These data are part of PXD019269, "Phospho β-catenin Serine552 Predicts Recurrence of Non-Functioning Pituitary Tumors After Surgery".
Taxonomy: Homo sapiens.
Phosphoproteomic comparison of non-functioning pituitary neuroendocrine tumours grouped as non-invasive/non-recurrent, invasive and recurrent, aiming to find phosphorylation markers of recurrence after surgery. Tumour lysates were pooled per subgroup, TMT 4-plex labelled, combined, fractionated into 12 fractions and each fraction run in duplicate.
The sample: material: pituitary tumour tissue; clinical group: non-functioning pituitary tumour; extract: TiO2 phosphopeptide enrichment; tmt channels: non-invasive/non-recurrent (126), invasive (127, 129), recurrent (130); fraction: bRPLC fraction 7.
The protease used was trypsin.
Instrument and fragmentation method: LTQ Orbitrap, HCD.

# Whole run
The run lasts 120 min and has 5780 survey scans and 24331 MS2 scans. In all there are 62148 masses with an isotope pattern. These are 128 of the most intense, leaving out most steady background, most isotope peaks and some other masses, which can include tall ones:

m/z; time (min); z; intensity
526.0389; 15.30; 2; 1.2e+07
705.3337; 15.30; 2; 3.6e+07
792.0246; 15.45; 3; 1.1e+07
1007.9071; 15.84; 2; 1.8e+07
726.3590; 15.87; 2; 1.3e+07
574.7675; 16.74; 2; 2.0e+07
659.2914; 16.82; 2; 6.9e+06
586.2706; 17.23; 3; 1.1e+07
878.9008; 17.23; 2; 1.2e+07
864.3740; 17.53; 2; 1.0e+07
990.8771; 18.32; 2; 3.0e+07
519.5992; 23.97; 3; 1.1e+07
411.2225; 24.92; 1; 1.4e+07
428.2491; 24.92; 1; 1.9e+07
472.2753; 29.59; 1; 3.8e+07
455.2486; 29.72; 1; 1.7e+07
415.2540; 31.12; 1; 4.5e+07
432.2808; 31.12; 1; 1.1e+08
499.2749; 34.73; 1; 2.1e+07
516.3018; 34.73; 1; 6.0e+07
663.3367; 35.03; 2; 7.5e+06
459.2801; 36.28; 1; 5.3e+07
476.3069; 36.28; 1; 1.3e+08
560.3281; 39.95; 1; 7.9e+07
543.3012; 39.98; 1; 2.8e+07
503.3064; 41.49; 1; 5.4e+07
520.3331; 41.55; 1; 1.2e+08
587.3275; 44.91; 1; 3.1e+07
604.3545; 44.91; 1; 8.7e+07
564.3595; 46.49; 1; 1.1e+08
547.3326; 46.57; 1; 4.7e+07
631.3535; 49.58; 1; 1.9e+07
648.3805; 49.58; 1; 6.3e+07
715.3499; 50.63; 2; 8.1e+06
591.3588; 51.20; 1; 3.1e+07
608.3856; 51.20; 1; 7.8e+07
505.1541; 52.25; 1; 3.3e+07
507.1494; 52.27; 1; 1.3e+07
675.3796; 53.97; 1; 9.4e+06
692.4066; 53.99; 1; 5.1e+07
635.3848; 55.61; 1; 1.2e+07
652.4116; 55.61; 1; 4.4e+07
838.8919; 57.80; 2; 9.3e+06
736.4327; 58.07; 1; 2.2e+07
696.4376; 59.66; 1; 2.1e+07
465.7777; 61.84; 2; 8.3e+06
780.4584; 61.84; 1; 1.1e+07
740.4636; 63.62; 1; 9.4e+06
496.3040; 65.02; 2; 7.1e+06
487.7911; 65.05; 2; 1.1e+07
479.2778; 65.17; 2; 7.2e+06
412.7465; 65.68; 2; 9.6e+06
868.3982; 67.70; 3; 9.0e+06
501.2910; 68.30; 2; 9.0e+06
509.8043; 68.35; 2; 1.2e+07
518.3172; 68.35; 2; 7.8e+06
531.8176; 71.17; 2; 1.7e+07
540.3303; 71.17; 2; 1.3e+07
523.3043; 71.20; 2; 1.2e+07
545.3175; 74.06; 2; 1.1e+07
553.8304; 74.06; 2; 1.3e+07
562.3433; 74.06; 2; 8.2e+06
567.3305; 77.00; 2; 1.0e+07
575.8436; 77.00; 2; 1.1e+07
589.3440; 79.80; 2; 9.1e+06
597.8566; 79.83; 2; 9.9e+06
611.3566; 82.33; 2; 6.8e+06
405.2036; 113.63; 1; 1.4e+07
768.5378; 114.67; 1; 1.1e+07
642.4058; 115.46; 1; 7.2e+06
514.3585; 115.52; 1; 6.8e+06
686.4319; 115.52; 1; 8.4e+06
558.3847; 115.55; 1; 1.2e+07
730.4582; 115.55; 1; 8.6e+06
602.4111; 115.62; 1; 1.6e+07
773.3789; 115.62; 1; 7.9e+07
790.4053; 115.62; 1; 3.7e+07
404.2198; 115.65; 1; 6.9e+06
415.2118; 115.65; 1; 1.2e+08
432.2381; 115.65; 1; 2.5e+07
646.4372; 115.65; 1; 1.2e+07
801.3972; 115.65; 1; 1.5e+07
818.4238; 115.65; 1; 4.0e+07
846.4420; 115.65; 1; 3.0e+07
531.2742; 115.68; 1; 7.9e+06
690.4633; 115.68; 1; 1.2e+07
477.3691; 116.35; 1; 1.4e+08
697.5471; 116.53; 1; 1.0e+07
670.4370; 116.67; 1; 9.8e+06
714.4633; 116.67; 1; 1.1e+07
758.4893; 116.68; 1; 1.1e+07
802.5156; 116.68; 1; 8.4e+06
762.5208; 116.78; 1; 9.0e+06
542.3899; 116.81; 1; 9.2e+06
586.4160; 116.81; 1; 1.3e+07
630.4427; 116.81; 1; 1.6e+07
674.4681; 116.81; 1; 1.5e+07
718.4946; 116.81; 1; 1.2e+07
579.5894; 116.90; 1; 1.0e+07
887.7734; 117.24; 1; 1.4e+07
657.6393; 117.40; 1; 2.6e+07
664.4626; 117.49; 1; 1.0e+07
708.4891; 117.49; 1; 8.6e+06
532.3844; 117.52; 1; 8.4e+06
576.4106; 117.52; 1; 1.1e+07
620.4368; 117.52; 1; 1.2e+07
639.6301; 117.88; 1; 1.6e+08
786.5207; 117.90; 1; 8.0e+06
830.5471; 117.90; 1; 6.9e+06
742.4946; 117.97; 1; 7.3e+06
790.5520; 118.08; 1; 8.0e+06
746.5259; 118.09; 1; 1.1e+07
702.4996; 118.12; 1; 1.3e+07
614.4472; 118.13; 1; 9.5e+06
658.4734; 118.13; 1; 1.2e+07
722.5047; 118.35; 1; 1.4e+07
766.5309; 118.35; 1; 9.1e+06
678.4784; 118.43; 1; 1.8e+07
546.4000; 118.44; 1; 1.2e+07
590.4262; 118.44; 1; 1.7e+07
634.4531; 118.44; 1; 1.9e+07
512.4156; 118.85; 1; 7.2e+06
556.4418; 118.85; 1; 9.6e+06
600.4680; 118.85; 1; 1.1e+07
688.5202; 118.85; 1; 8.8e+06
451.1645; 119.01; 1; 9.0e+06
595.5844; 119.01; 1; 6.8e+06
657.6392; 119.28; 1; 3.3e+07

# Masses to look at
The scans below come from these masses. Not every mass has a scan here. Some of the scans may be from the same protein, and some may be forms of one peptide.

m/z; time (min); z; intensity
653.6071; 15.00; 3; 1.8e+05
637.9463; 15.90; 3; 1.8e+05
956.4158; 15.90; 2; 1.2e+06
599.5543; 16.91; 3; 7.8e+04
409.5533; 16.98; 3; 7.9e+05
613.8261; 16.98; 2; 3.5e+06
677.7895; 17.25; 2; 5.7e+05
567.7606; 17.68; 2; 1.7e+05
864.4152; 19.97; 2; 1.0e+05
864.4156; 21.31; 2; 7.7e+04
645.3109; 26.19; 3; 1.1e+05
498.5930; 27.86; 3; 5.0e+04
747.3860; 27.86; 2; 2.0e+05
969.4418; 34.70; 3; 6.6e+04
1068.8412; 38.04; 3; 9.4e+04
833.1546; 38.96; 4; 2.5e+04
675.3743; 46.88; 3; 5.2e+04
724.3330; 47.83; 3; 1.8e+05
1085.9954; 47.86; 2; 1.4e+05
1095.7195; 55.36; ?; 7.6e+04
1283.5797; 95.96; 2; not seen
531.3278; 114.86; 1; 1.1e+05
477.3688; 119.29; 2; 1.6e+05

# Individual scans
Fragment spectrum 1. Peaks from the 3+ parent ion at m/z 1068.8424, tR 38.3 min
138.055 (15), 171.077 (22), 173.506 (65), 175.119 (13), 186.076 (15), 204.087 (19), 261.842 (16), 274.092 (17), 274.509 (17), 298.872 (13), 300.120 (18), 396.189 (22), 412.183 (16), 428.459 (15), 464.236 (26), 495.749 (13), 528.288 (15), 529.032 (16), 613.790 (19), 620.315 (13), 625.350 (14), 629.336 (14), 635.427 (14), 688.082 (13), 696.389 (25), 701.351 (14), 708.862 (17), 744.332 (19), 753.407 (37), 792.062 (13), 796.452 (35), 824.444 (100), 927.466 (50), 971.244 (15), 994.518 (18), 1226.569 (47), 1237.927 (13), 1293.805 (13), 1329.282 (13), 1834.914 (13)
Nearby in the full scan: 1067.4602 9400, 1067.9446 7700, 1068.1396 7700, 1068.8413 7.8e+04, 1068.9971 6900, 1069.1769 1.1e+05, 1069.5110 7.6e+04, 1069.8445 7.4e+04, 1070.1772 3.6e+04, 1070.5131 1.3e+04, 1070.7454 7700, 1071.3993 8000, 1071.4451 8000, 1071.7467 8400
Best candidate: (tmt)-GPP(ox)GAAGAP(ox)GP(ox)QGFQGPAGEP(ox)GEP(ox)GQTGPAGAR
Chance of being right: 0.20
Runners-up: (tmt)-GPP(ox)GAAGAP(ox)GPQGFQGP(ox)AGEP(ox)GEP(ox)GQTGPAGAR - 0.20
Source protein: Collagen alpha-2(I) chain (COL1A2, P08123), if the peptide is right
Peak labels (first sequence): 171.08 -> int(P(ox)G), 175.12 -> y1, 300.12 -> int(GEP(ox)), 412.18 -> int(P(ox)GP(ox)Q), 464.24 -> y10²⁺, 528.29 -> y6, 613.79 -> y13²⁺, 625.35 -> b5, 629.34 -> y7, 696.39 -> b6, 753.41 -> b7, 796.45 -> a8, 824.44 -> b8, 927.47 -> y10, 994.52 -> b10, 1226.57 -> y13

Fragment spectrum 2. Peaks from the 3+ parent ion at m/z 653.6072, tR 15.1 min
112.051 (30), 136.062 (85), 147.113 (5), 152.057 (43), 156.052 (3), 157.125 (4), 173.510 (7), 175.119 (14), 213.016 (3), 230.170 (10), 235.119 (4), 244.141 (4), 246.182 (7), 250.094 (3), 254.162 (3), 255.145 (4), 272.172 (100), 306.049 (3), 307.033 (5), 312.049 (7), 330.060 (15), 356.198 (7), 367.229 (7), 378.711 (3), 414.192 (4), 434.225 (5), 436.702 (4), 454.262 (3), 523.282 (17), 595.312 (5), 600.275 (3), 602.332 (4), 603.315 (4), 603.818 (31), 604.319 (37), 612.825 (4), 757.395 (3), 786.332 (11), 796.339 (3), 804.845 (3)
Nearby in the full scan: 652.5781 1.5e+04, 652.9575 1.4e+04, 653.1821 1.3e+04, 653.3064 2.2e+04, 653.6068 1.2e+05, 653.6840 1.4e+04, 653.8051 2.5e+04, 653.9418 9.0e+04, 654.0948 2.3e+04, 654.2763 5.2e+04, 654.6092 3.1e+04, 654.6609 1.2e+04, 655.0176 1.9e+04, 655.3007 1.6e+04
Best candidate: (tmt)-HSS(ph)PHQSEDEEDPR
Chance of being right: 0.75
Runners-up: (tmt)-HSSPHQS(ph)EDEEDPR - 0.10
Source protein: Glycogen [starch] synthase, muscle (GYS1, P13807)
Peak labels (first sequence): 175.12 -> y1, 230.17 -> tag ion, 254.16 -> y2-H2O, 255.15 -> y2-NH3, 272.17 -> y2, 367.23 -> b1, 454.26 -> b2, 523.28 -> b3-H3PO4, 757.40 -> b5-H3PO4

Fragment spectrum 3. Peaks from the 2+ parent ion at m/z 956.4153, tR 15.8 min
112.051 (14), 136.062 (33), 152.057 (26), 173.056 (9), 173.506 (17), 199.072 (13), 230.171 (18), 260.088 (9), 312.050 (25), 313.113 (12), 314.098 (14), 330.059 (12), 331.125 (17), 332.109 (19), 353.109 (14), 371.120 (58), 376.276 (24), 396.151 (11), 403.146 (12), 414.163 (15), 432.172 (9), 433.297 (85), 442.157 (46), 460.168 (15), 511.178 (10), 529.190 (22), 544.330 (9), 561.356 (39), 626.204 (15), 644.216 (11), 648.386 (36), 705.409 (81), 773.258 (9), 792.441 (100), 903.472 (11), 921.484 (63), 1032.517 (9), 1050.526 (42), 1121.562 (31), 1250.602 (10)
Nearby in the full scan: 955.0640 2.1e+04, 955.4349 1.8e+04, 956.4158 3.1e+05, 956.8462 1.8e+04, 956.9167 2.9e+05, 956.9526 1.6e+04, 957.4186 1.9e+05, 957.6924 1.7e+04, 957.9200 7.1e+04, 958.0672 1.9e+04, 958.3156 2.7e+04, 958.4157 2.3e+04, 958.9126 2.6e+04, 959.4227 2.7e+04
Best candidate: ESDGASDEAEESGSQGK(tmt)
Chance of being right: 0.99
Source protein: Protein phosphatase 1B (PPM1B, O75688)
Peak labels: 173.06 -> int(DG), 199.07 -> b2-H2O, 230.17 -> tag ion, 260.09 -> int(SDG), 314.10 -> b3-H2O, 331.13 -> int(SDGA), 332.11 -> b3, 371.12 -> b4-H2O, 376.28 -> y1, 403.15 -> int(ASDE), 432.17 -> a5, 433.30 -> y2, 442.16 -> b5-H2O, 460.17 -> b5, 529.19 -> b6-H2O, 544.33 -> y3-NH3, 561.36 -> y3, 644.22 -> b7-H2O, 648.39 -> y4, 705.41 -> y5, 773.26 -> b8-H2O, 792.44 -> y6, 903.47 -> y7-H2O, 921.48 -> y7, 1032.52 -> y8-H2O, 1050.53 -> y8, 1121.56 -> y9, 1250.60 -> y10

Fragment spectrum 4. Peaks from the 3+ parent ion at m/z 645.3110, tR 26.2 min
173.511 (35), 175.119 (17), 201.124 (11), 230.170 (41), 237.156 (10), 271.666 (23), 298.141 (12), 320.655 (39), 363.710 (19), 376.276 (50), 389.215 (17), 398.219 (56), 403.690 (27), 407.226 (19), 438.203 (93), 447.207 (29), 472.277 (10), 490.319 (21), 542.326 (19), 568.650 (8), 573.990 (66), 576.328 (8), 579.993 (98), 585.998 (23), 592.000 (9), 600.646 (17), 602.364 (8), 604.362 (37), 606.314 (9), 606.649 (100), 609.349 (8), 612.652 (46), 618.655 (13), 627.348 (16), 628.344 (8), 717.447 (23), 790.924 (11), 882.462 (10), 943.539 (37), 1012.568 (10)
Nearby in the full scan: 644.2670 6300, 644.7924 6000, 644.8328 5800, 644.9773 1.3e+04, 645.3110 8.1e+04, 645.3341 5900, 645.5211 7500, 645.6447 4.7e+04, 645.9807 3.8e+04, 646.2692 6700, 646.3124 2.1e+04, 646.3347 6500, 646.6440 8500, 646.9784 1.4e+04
Best candidate: (tmt)-SRS(ph)PSS(ph)PELNNK(tmt)
Chance of being right: 0.80
Runners-up: (tmt)-S(ph)RSPSS(ph)PELNNK(tmt) - 0.10; (tmt)-SRS(ph)PS(ph)SPELNNK(tmt) - 0.10
Source protein: Serine/arginine repetitive matrix protein 2 (SRRM2, Q9UQ35)
Peak labels (first sequence): 230.17 -> tag ion, 237.16 -> b2²⁺, 271.67 -> b3-H3PO4²⁺, 320.66 -> b3²⁺, 363.71 -> b5-H3PO4²⁺, 376.28 -> y1, 403.69 -> b5-H2O²⁺, 447.21 -> b6-H3PO4²⁺, 472.28 -> y6²⁺, 490.32 -> y2, 542.33 -> b3-H3PO4, 604.36 -> y3, 612.65 -> p-H3PO4³⁺, 717.45 -> y4, 943.54 -> y6, 1012.57 -> y7-H3PO4

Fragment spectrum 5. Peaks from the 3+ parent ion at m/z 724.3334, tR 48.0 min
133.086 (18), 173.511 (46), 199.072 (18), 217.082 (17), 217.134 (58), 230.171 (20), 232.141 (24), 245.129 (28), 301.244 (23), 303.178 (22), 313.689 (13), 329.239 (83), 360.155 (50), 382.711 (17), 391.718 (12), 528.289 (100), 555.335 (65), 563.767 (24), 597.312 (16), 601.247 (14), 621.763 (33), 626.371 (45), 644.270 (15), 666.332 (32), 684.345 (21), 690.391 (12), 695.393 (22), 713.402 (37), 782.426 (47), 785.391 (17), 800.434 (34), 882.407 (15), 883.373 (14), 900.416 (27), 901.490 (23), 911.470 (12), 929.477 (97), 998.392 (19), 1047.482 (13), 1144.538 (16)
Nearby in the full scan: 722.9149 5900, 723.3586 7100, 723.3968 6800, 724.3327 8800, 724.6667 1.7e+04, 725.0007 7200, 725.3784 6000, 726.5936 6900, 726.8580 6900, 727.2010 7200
Best candidate: (tmt)-VPEASSEPFDTSS(ph)PQAGR
Chance of being right: 0.98
Source protein: Zinc fingers and homeoboxes protein 3 (ZHX3, Q9H4I2)
Peak labels: 199.07 -> int(SE-H2O), 217.08 -> int(SE), 217.13 -> int(PF-CO), 230.17 -> tag ion, 232.14 -> y2, 245.13 -> int(PF), 301.24 -> a1, 303.18 -> y3, 329.24 -> b1, 360.16 -> int(PFD), 528.29 -> y5, 555.34 -> b3, 597.31 -> y6-H3PO4, 601.25 -> int(PEASSE), 621.76 -> y11²⁺, 626.37 -> b4, 684.35 -> y7-H3PO4, 695.39 -> b5-H2O, 713.40 -> b5, 782.43 -> b6-H2O, 785.39 -> y8-H3PO4, 800.43 -> b6, 883.37 -> y8, 900.42 -> y9-H3PO4, 911.47 -> b7-H2O, 929.48 -> b7, 998.39 -> y9, 1047.48 -> y10-H3PO4, 1144.54 -> y11-H3PO4

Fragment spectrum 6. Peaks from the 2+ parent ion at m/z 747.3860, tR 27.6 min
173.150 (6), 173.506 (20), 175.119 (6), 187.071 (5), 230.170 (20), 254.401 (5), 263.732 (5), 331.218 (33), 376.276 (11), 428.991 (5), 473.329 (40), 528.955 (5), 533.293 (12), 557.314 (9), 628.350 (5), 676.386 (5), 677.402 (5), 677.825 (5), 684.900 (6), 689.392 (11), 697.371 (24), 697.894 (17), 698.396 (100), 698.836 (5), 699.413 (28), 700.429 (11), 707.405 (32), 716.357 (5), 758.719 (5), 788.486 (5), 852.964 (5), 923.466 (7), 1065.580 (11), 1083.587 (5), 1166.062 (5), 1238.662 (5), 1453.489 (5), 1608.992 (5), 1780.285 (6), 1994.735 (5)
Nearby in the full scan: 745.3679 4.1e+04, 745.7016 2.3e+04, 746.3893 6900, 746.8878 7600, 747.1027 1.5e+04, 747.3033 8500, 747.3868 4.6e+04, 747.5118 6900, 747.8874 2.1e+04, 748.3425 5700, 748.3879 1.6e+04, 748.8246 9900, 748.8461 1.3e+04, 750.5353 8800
Best candidate: (tmt)-TPEAS(ph)PEPK(tmt)
Chance of being right: 0.99
Source protein: 26S proteasome non-ATPase regulatory subunit 1 (PSMD1, Q99460)
Peak labels: 230.17 -> tag ion, 331.22 -> b1, 376.28 -> y1, 473.33 -> y2, 533.29 -> y8-H3PO4²⁺, 557.31 -> b3, 628.35 -> b4, 697.37 -> b5-H3PO4, 698.40 -> p-H3PO4²⁺, 923.47 -> b7-H3PO4, 1065.58 -> y8-H3PO4

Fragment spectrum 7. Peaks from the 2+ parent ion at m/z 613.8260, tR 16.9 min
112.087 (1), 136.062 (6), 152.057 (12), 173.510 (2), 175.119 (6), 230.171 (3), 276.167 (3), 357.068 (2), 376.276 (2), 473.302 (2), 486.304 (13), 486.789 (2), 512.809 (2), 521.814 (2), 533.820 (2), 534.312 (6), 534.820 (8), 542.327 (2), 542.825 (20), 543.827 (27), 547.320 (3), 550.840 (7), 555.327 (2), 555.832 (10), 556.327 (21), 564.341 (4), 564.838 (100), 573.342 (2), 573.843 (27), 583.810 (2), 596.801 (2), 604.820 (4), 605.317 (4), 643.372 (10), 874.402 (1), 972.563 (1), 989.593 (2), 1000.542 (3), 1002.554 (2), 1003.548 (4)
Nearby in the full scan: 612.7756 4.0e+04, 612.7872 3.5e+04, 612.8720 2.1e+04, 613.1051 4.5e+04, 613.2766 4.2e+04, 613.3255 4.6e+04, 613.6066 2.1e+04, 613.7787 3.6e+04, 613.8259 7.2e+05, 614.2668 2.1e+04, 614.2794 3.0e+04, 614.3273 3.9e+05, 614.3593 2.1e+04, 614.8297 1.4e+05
Best candidate: (tmt)-SRTS(ph)PITR
Chance of being right: 0.90
Runners-up: (tmt)-SRT(ph)SPITR - 0.05
Source protein: Serine/arginine repetitive matrix protein 2 (SRRM2, Q9UQ35)
Peak labels (first sequence): 112.09 -> Imm-R-NH3, 175.12 -> y1, 230.17 -> tag ion, 276.17 -> y2, 473.30 -> b2, 486.30 -> y4, 555.33 -> y5-H3PO4, 564.84 -> p-H3PO4²⁺, 604.82 -> p-H2O²⁺, 605.32 -> p-NH3²⁺, 643.37 -> b4-H3PO4

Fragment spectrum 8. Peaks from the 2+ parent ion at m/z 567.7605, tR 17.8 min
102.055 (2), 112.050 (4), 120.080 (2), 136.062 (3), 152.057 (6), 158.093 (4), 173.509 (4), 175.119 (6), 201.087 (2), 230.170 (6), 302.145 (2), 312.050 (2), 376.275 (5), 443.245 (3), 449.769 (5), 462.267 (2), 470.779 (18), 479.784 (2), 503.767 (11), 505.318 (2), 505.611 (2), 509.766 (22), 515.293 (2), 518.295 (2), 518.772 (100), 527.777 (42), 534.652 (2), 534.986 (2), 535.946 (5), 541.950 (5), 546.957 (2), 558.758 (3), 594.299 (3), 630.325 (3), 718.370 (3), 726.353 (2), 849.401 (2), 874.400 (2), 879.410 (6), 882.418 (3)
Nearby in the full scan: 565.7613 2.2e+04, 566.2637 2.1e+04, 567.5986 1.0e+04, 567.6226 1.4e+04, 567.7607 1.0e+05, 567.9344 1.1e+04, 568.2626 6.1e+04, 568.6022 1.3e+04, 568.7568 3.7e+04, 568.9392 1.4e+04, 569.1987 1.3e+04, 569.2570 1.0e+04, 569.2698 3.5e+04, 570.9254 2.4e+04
Best candidate: (tmt)-GSS(ph)FQSGR
Chance of being right: 0.50
Runners-up: (tmt)-GS(ph)SFQSGR - 0.40
Source protein: Exocyst complex component 2 (EXOC2, Q96KP1)
Peak labels (first sequence): 120.08 -> Imm-F, 158.09 -> y1-NH3, 175.12 -> y1, 230.17 -> tag ion, 302.15 -> y3-NH3, 443.25 -> b3-H3PO4, 518.77 -> p-H3PO4²⁺, 558.76 -> p-H2O²⁺, 594.30 -> y5, 718.37 -> b5-H3PO4

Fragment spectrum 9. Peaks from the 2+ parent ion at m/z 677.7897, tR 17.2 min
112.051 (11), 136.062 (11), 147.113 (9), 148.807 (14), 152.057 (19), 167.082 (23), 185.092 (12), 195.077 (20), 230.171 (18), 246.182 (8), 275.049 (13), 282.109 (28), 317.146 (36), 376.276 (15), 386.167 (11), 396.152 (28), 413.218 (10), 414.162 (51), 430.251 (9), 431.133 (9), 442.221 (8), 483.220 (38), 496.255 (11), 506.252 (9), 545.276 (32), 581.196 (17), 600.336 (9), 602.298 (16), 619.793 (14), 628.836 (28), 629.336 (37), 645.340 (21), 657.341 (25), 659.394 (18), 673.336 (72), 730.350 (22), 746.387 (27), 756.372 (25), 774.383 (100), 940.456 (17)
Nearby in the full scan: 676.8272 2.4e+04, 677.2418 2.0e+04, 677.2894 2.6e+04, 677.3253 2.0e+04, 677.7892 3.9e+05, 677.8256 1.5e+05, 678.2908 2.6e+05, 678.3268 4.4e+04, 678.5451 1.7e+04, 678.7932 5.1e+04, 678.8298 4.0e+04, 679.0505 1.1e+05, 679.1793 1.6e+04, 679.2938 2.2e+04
Best candidate: (tmt)-AEDGATPS(ph)PSN
Chance of being right: 0.98
Source protein: Myristoylated alanine-rich C-kinase substrate (MARCKS, P29966)
Peak labels: 167.08 -> int(PS-H2O), 185.09 -> int(PS), 230.17 -> tag ion, 317.15 -> y3, 386.17 -> y4-H3PO4, 430.25 -> b2, 483.22 -> y5-H3PO4, 545.28 -> b3, 581.20 -> y5, 602.30 -> b4, 645.34 -> a5, 673.34 -> b5, 746.39 -> a6, 756.37 -> b6-H2O, 774.38 -> b6, 940.46 -> b8-H3PO4

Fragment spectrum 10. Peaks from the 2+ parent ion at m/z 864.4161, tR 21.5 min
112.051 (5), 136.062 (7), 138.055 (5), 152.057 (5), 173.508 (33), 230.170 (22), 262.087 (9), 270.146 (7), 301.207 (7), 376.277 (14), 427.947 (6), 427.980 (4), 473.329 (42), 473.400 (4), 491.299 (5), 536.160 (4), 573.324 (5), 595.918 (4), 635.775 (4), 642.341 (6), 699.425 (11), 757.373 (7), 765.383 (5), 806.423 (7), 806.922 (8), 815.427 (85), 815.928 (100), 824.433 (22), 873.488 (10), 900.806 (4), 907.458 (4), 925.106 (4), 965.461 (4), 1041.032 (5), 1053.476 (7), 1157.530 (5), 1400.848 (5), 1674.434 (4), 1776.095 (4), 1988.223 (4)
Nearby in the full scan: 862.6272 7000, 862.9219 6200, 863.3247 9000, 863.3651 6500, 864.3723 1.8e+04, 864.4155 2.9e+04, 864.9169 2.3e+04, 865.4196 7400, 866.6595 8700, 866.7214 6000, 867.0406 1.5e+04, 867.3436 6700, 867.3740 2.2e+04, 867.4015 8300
Best candidate: (tmt)-AQSGS(ph)DSSPEPK(tmt)
Chance of being right: 0.90
Runners-up: (tmt)-AQS(ph)GSDSSPEPK(tmt) - 0.10
Source protein: Serine/arginine repetitive matrix protein 2 (SRRM2, Q9UQ35)
Peak labels (first sequence): 230.17 -> tag ion, 301.21 -> b1, 376.28 -> y1, 473.33 -> y2, 573.32 -> b4, 642.34 -> b5-H3PO4, 699.43 -> y4, 757.37 -> b6-H3PO4, 815.43 -> p-H3PO4²⁺, 815.93 -> p-H3PO4²⁺ iso1, 873.49 -> y6, 1157.53 -> b10-H3PO4

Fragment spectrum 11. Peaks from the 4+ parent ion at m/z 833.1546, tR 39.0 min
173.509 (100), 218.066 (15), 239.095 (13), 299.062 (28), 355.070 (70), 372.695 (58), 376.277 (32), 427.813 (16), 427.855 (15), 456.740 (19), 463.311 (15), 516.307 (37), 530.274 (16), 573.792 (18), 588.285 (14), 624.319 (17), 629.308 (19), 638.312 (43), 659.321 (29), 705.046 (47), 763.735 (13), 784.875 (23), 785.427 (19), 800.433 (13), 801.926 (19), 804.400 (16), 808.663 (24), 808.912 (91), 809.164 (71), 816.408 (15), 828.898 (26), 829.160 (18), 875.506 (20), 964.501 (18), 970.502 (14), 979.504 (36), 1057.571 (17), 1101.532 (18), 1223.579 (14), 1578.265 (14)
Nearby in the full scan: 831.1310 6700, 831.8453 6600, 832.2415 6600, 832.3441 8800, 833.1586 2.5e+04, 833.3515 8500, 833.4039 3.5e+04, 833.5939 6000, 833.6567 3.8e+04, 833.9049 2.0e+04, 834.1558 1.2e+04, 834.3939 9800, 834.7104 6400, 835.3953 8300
Best candidate: (tmt)-RGEGDAPFSEPGTTSTQRPSS(ph)PETATK(tmt)
Chance of being right: 0.50
Runners-up: (tmt)-RGEGDAPFSEPGTTS(ph)TQRPSSPETATK(tmt) - 0.10; (tmt)-RGEGDAPFSEPGTTSTQRPS(ph)SPETATK(tmt) - 0.10; (tmt)-RGEGDAPFSEPGTTST(ph)QRPSSPETATK(tmt) - 0.05
Source protein: Serine/arginine repetitive matrix protein 2 (SRRM2, Q9UQ35), if the peptide is right
Peak labels (first sequence): 372.70 -> b5²⁺, 376.28 -> y1, 456.74 -> b7²⁺, 530.27 -> b8²⁺, 573.79 -> b9²⁺, 629.31 -> b10-H2O²⁺, 638.31 -> b10²⁺, 808.66 -> p-H3PO4⁴⁺, 828.90 -> p-NH3⁴⁺, 875.51 -> y6

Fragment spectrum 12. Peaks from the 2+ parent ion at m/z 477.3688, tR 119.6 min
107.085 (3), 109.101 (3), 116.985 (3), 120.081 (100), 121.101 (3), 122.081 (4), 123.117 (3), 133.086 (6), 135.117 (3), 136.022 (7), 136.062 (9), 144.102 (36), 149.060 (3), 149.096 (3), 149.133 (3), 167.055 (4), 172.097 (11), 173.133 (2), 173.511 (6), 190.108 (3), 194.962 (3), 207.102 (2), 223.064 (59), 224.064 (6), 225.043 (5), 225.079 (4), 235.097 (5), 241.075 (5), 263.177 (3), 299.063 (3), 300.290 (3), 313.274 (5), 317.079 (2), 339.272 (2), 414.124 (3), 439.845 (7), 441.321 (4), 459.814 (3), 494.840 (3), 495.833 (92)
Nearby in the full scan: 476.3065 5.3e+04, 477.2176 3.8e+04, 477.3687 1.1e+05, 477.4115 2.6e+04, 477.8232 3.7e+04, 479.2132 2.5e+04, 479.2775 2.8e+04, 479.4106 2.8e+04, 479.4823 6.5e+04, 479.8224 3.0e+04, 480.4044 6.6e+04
Best candidate: not identified

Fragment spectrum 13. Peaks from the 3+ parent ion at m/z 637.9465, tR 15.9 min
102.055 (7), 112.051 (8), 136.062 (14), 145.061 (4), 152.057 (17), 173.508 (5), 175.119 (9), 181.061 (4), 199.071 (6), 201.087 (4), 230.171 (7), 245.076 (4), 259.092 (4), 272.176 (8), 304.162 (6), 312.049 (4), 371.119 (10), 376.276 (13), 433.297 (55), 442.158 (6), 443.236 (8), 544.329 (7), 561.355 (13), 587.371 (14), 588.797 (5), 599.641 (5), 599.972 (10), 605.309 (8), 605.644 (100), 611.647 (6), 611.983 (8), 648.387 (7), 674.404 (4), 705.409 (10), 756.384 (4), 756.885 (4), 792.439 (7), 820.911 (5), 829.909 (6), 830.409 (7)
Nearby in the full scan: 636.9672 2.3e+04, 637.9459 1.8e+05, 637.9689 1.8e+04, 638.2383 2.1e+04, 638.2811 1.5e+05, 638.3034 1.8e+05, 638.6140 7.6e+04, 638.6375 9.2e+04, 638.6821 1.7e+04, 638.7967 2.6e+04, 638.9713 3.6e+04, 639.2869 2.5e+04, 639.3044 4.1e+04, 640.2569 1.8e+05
Same neutral mass as scan 3, in a different charge state and at about the same time. The peaks in common include scan 3's y1, y2, y3, y4, y5 and y6.
Best candidate: ESDGASDEAEESGSQGK(tmt)
Chance of being right: 0.90
Source protein: Protein phosphatase 1B (PPM1B, O75688)
Peak labels: 102.06 -> a1, 199.07 -> b2-H2O, 230.17 -> tag ion, 371.12 -> b4-H2O, 376.28 -> y1, 433.30 -> y2, 442.16 -> b5-H2O, 544.33 -> y3-NH3, 561.36 -> y3, 648.39 -> y4, 705.41 -> y5, 792.44 -> y6

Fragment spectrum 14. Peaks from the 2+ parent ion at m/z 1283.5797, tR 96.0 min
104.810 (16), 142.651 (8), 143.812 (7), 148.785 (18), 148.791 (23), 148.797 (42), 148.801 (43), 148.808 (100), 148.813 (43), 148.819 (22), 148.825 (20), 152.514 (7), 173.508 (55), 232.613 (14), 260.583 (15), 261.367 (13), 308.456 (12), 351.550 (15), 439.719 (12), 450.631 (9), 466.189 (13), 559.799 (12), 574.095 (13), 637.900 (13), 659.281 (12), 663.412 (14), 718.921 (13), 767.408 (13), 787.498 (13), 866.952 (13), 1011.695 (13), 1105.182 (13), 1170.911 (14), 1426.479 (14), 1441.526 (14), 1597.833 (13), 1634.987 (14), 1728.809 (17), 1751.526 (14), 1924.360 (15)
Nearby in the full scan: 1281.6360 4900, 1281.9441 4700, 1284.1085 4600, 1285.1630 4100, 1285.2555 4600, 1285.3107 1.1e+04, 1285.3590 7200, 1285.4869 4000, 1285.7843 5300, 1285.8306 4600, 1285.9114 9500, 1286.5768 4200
Best candidate: unknown

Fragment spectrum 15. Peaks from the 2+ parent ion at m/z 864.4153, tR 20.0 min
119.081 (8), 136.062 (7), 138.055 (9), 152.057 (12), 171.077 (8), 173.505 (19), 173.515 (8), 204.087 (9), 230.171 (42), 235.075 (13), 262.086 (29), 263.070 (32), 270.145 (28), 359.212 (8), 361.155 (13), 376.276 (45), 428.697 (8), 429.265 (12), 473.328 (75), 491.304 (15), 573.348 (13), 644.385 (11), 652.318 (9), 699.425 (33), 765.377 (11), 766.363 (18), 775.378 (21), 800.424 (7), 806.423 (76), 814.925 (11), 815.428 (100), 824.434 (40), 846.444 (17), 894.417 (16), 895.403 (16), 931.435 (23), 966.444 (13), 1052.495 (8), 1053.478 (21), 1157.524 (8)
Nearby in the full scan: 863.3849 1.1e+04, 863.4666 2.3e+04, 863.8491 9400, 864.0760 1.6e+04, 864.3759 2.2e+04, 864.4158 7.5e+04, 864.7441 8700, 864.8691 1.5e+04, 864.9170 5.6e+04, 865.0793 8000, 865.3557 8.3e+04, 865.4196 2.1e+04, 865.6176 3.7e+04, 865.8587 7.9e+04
The same precursor as scan 10. A modification may sit on another residue here, which would move the fragments between the two sites. Recurring here: that scan's y1, y2 and y4.
Best candidate: (tmt)-AQSGSDSS(ph)PEPK(tmt)
Chance of being right: 0.65
Runners-up: (tmt)-AQSGSDS(ph)SPEPK(tmt) - 0.20
Source protein: Serine/arginine repetitive matrix protein 2 (SRRM2, Q9UQ35)
Peak labels (first sequence): 230.17 -> tag ion, 376.28 -> y1, 429.27 -> b2, 473.33 -> y2, 699.43 -> y4, 775.38 -> b6, 815.43 -> p-H3PO4²⁺, 931.44 -> b8-H3PO4, 1157.52 -> b10-H3PO4

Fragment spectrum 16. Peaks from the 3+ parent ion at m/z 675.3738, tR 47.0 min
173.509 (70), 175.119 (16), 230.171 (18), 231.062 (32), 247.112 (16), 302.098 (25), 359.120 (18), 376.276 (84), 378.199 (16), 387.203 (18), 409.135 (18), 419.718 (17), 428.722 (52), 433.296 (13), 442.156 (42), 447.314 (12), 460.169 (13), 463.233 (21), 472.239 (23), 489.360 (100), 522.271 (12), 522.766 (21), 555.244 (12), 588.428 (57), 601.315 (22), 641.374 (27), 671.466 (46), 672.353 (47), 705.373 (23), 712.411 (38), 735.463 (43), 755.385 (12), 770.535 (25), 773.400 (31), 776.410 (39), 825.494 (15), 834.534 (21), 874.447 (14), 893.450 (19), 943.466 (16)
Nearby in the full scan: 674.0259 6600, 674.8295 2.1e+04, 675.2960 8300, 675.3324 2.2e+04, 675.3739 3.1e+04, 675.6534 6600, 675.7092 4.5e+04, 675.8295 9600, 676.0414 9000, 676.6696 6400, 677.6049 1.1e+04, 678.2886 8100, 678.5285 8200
Best candidate: (tmt)-AEGGGATTSTQVM(ox)VIK(tmt)
Chance of being right: 0.99
Source protein: Methyl-CpG-binding protein 2 (MECP2, P51608)
Peak labels: 230.17 -> tag ion, 247.11 -> int(VM(ox)), 376.28 -> y1, 489.36 -> y2, 588.43 -> y3, 601.32 -> b5, 671.47 -> y4-CH4SO, 672.35 -> b6, 712.41 -> y11²⁺, 735.46 -> y4, 755.39 -> b7-H2O, 770.54 -> y5-CH4SO, 773.40 -> b7, 834.53 -> y5, 874.45 -> b8, 943.47 -> b9-H2O

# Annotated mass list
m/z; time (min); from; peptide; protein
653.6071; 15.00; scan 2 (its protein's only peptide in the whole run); (tmt)-HSS(ph)PHQSEDEEDPR (site uncertain); GYS1 (rests on one peptide)
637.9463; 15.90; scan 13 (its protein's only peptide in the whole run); ESDGASDEAEESGSQGK(tmt); PPM1B (rests on one peptide)
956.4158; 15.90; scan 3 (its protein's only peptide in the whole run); ESDGASDEAEESGSQGK(tmt); PPM1B (rests on one peptide)
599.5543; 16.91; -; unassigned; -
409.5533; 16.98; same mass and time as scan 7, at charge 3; (tmt)-SRTS(ph)PITR (site uncertain); SRRM2
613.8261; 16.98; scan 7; (tmt)-SRTS(ph)PITR (site uncertain); SRRM2
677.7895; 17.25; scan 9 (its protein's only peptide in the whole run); (tmt)-AEDGATPS(ph)PSN; MARCKS (rests on one peptide)
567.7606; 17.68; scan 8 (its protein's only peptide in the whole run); (tmt)-GSS(ph)FQSGR (site uncertain); EXOC2 (rests on one peptide)
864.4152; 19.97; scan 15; (tmt)-AQSGSDSS(ph)PEPK(tmt) (site uncertain); SRRM2
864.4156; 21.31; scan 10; (tmt)-AQSGS(ph)DSSPEPK(tmt) (site uncertain); SRRM2
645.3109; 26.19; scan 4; (tmt)-SRS(ph)PSS(ph)PELNNK(tmt) (site uncertain); SRRM2
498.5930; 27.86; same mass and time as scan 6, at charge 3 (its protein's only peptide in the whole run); (tmt)-TPEAS(ph)PEPK(tmt); PSMD1 (rests on one peptide)
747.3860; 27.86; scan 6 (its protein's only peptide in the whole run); (tmt)-TPEAS(ph)PEPK(tmt); PSMD1 (rests on one peptide)
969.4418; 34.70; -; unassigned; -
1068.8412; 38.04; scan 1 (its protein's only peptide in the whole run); (tmt)-GPP(ox)GAAGAP(ox)GP(ox)QGFQGPAGEP(ox)GEP(ox)GQTGPAGAR (only a guess); COL1A2, if the peptide is right (rests on one peptide)
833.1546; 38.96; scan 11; (tmt)-RGEGDAPFSEPGTTSTQRPSS(ph)PETATK(tmt) (uncertain); SRRM2, if the peptide is right
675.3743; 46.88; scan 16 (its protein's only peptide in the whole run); (tmt)-AEGGGATTSTQVM(ox)VIK(tmt); MECP2 (rests on one peptide)
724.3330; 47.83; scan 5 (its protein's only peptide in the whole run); (tmt)-VPEASSEPFDTSS(ph)PQAGR; ZHX3 (rests on one peptide)
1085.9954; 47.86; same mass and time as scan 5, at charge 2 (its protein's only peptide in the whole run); (tmt)-VPEASSEPFDTSS(ph)PQAGR; ZHX3 (rests on one peptide)
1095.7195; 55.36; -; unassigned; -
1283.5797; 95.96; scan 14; unassigned; -
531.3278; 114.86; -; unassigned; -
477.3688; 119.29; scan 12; unassigned; -

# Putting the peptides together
- Scans 4, 7, 10 and 15: 3 peptides of Serine/arginine repetitive matrix protein 2 (SRRM2, Q9UQ35). These scans cover residues 1497-1508, 1614-1625 and 1972-1979 of its 2752 residues. Scan 11 may belong here too.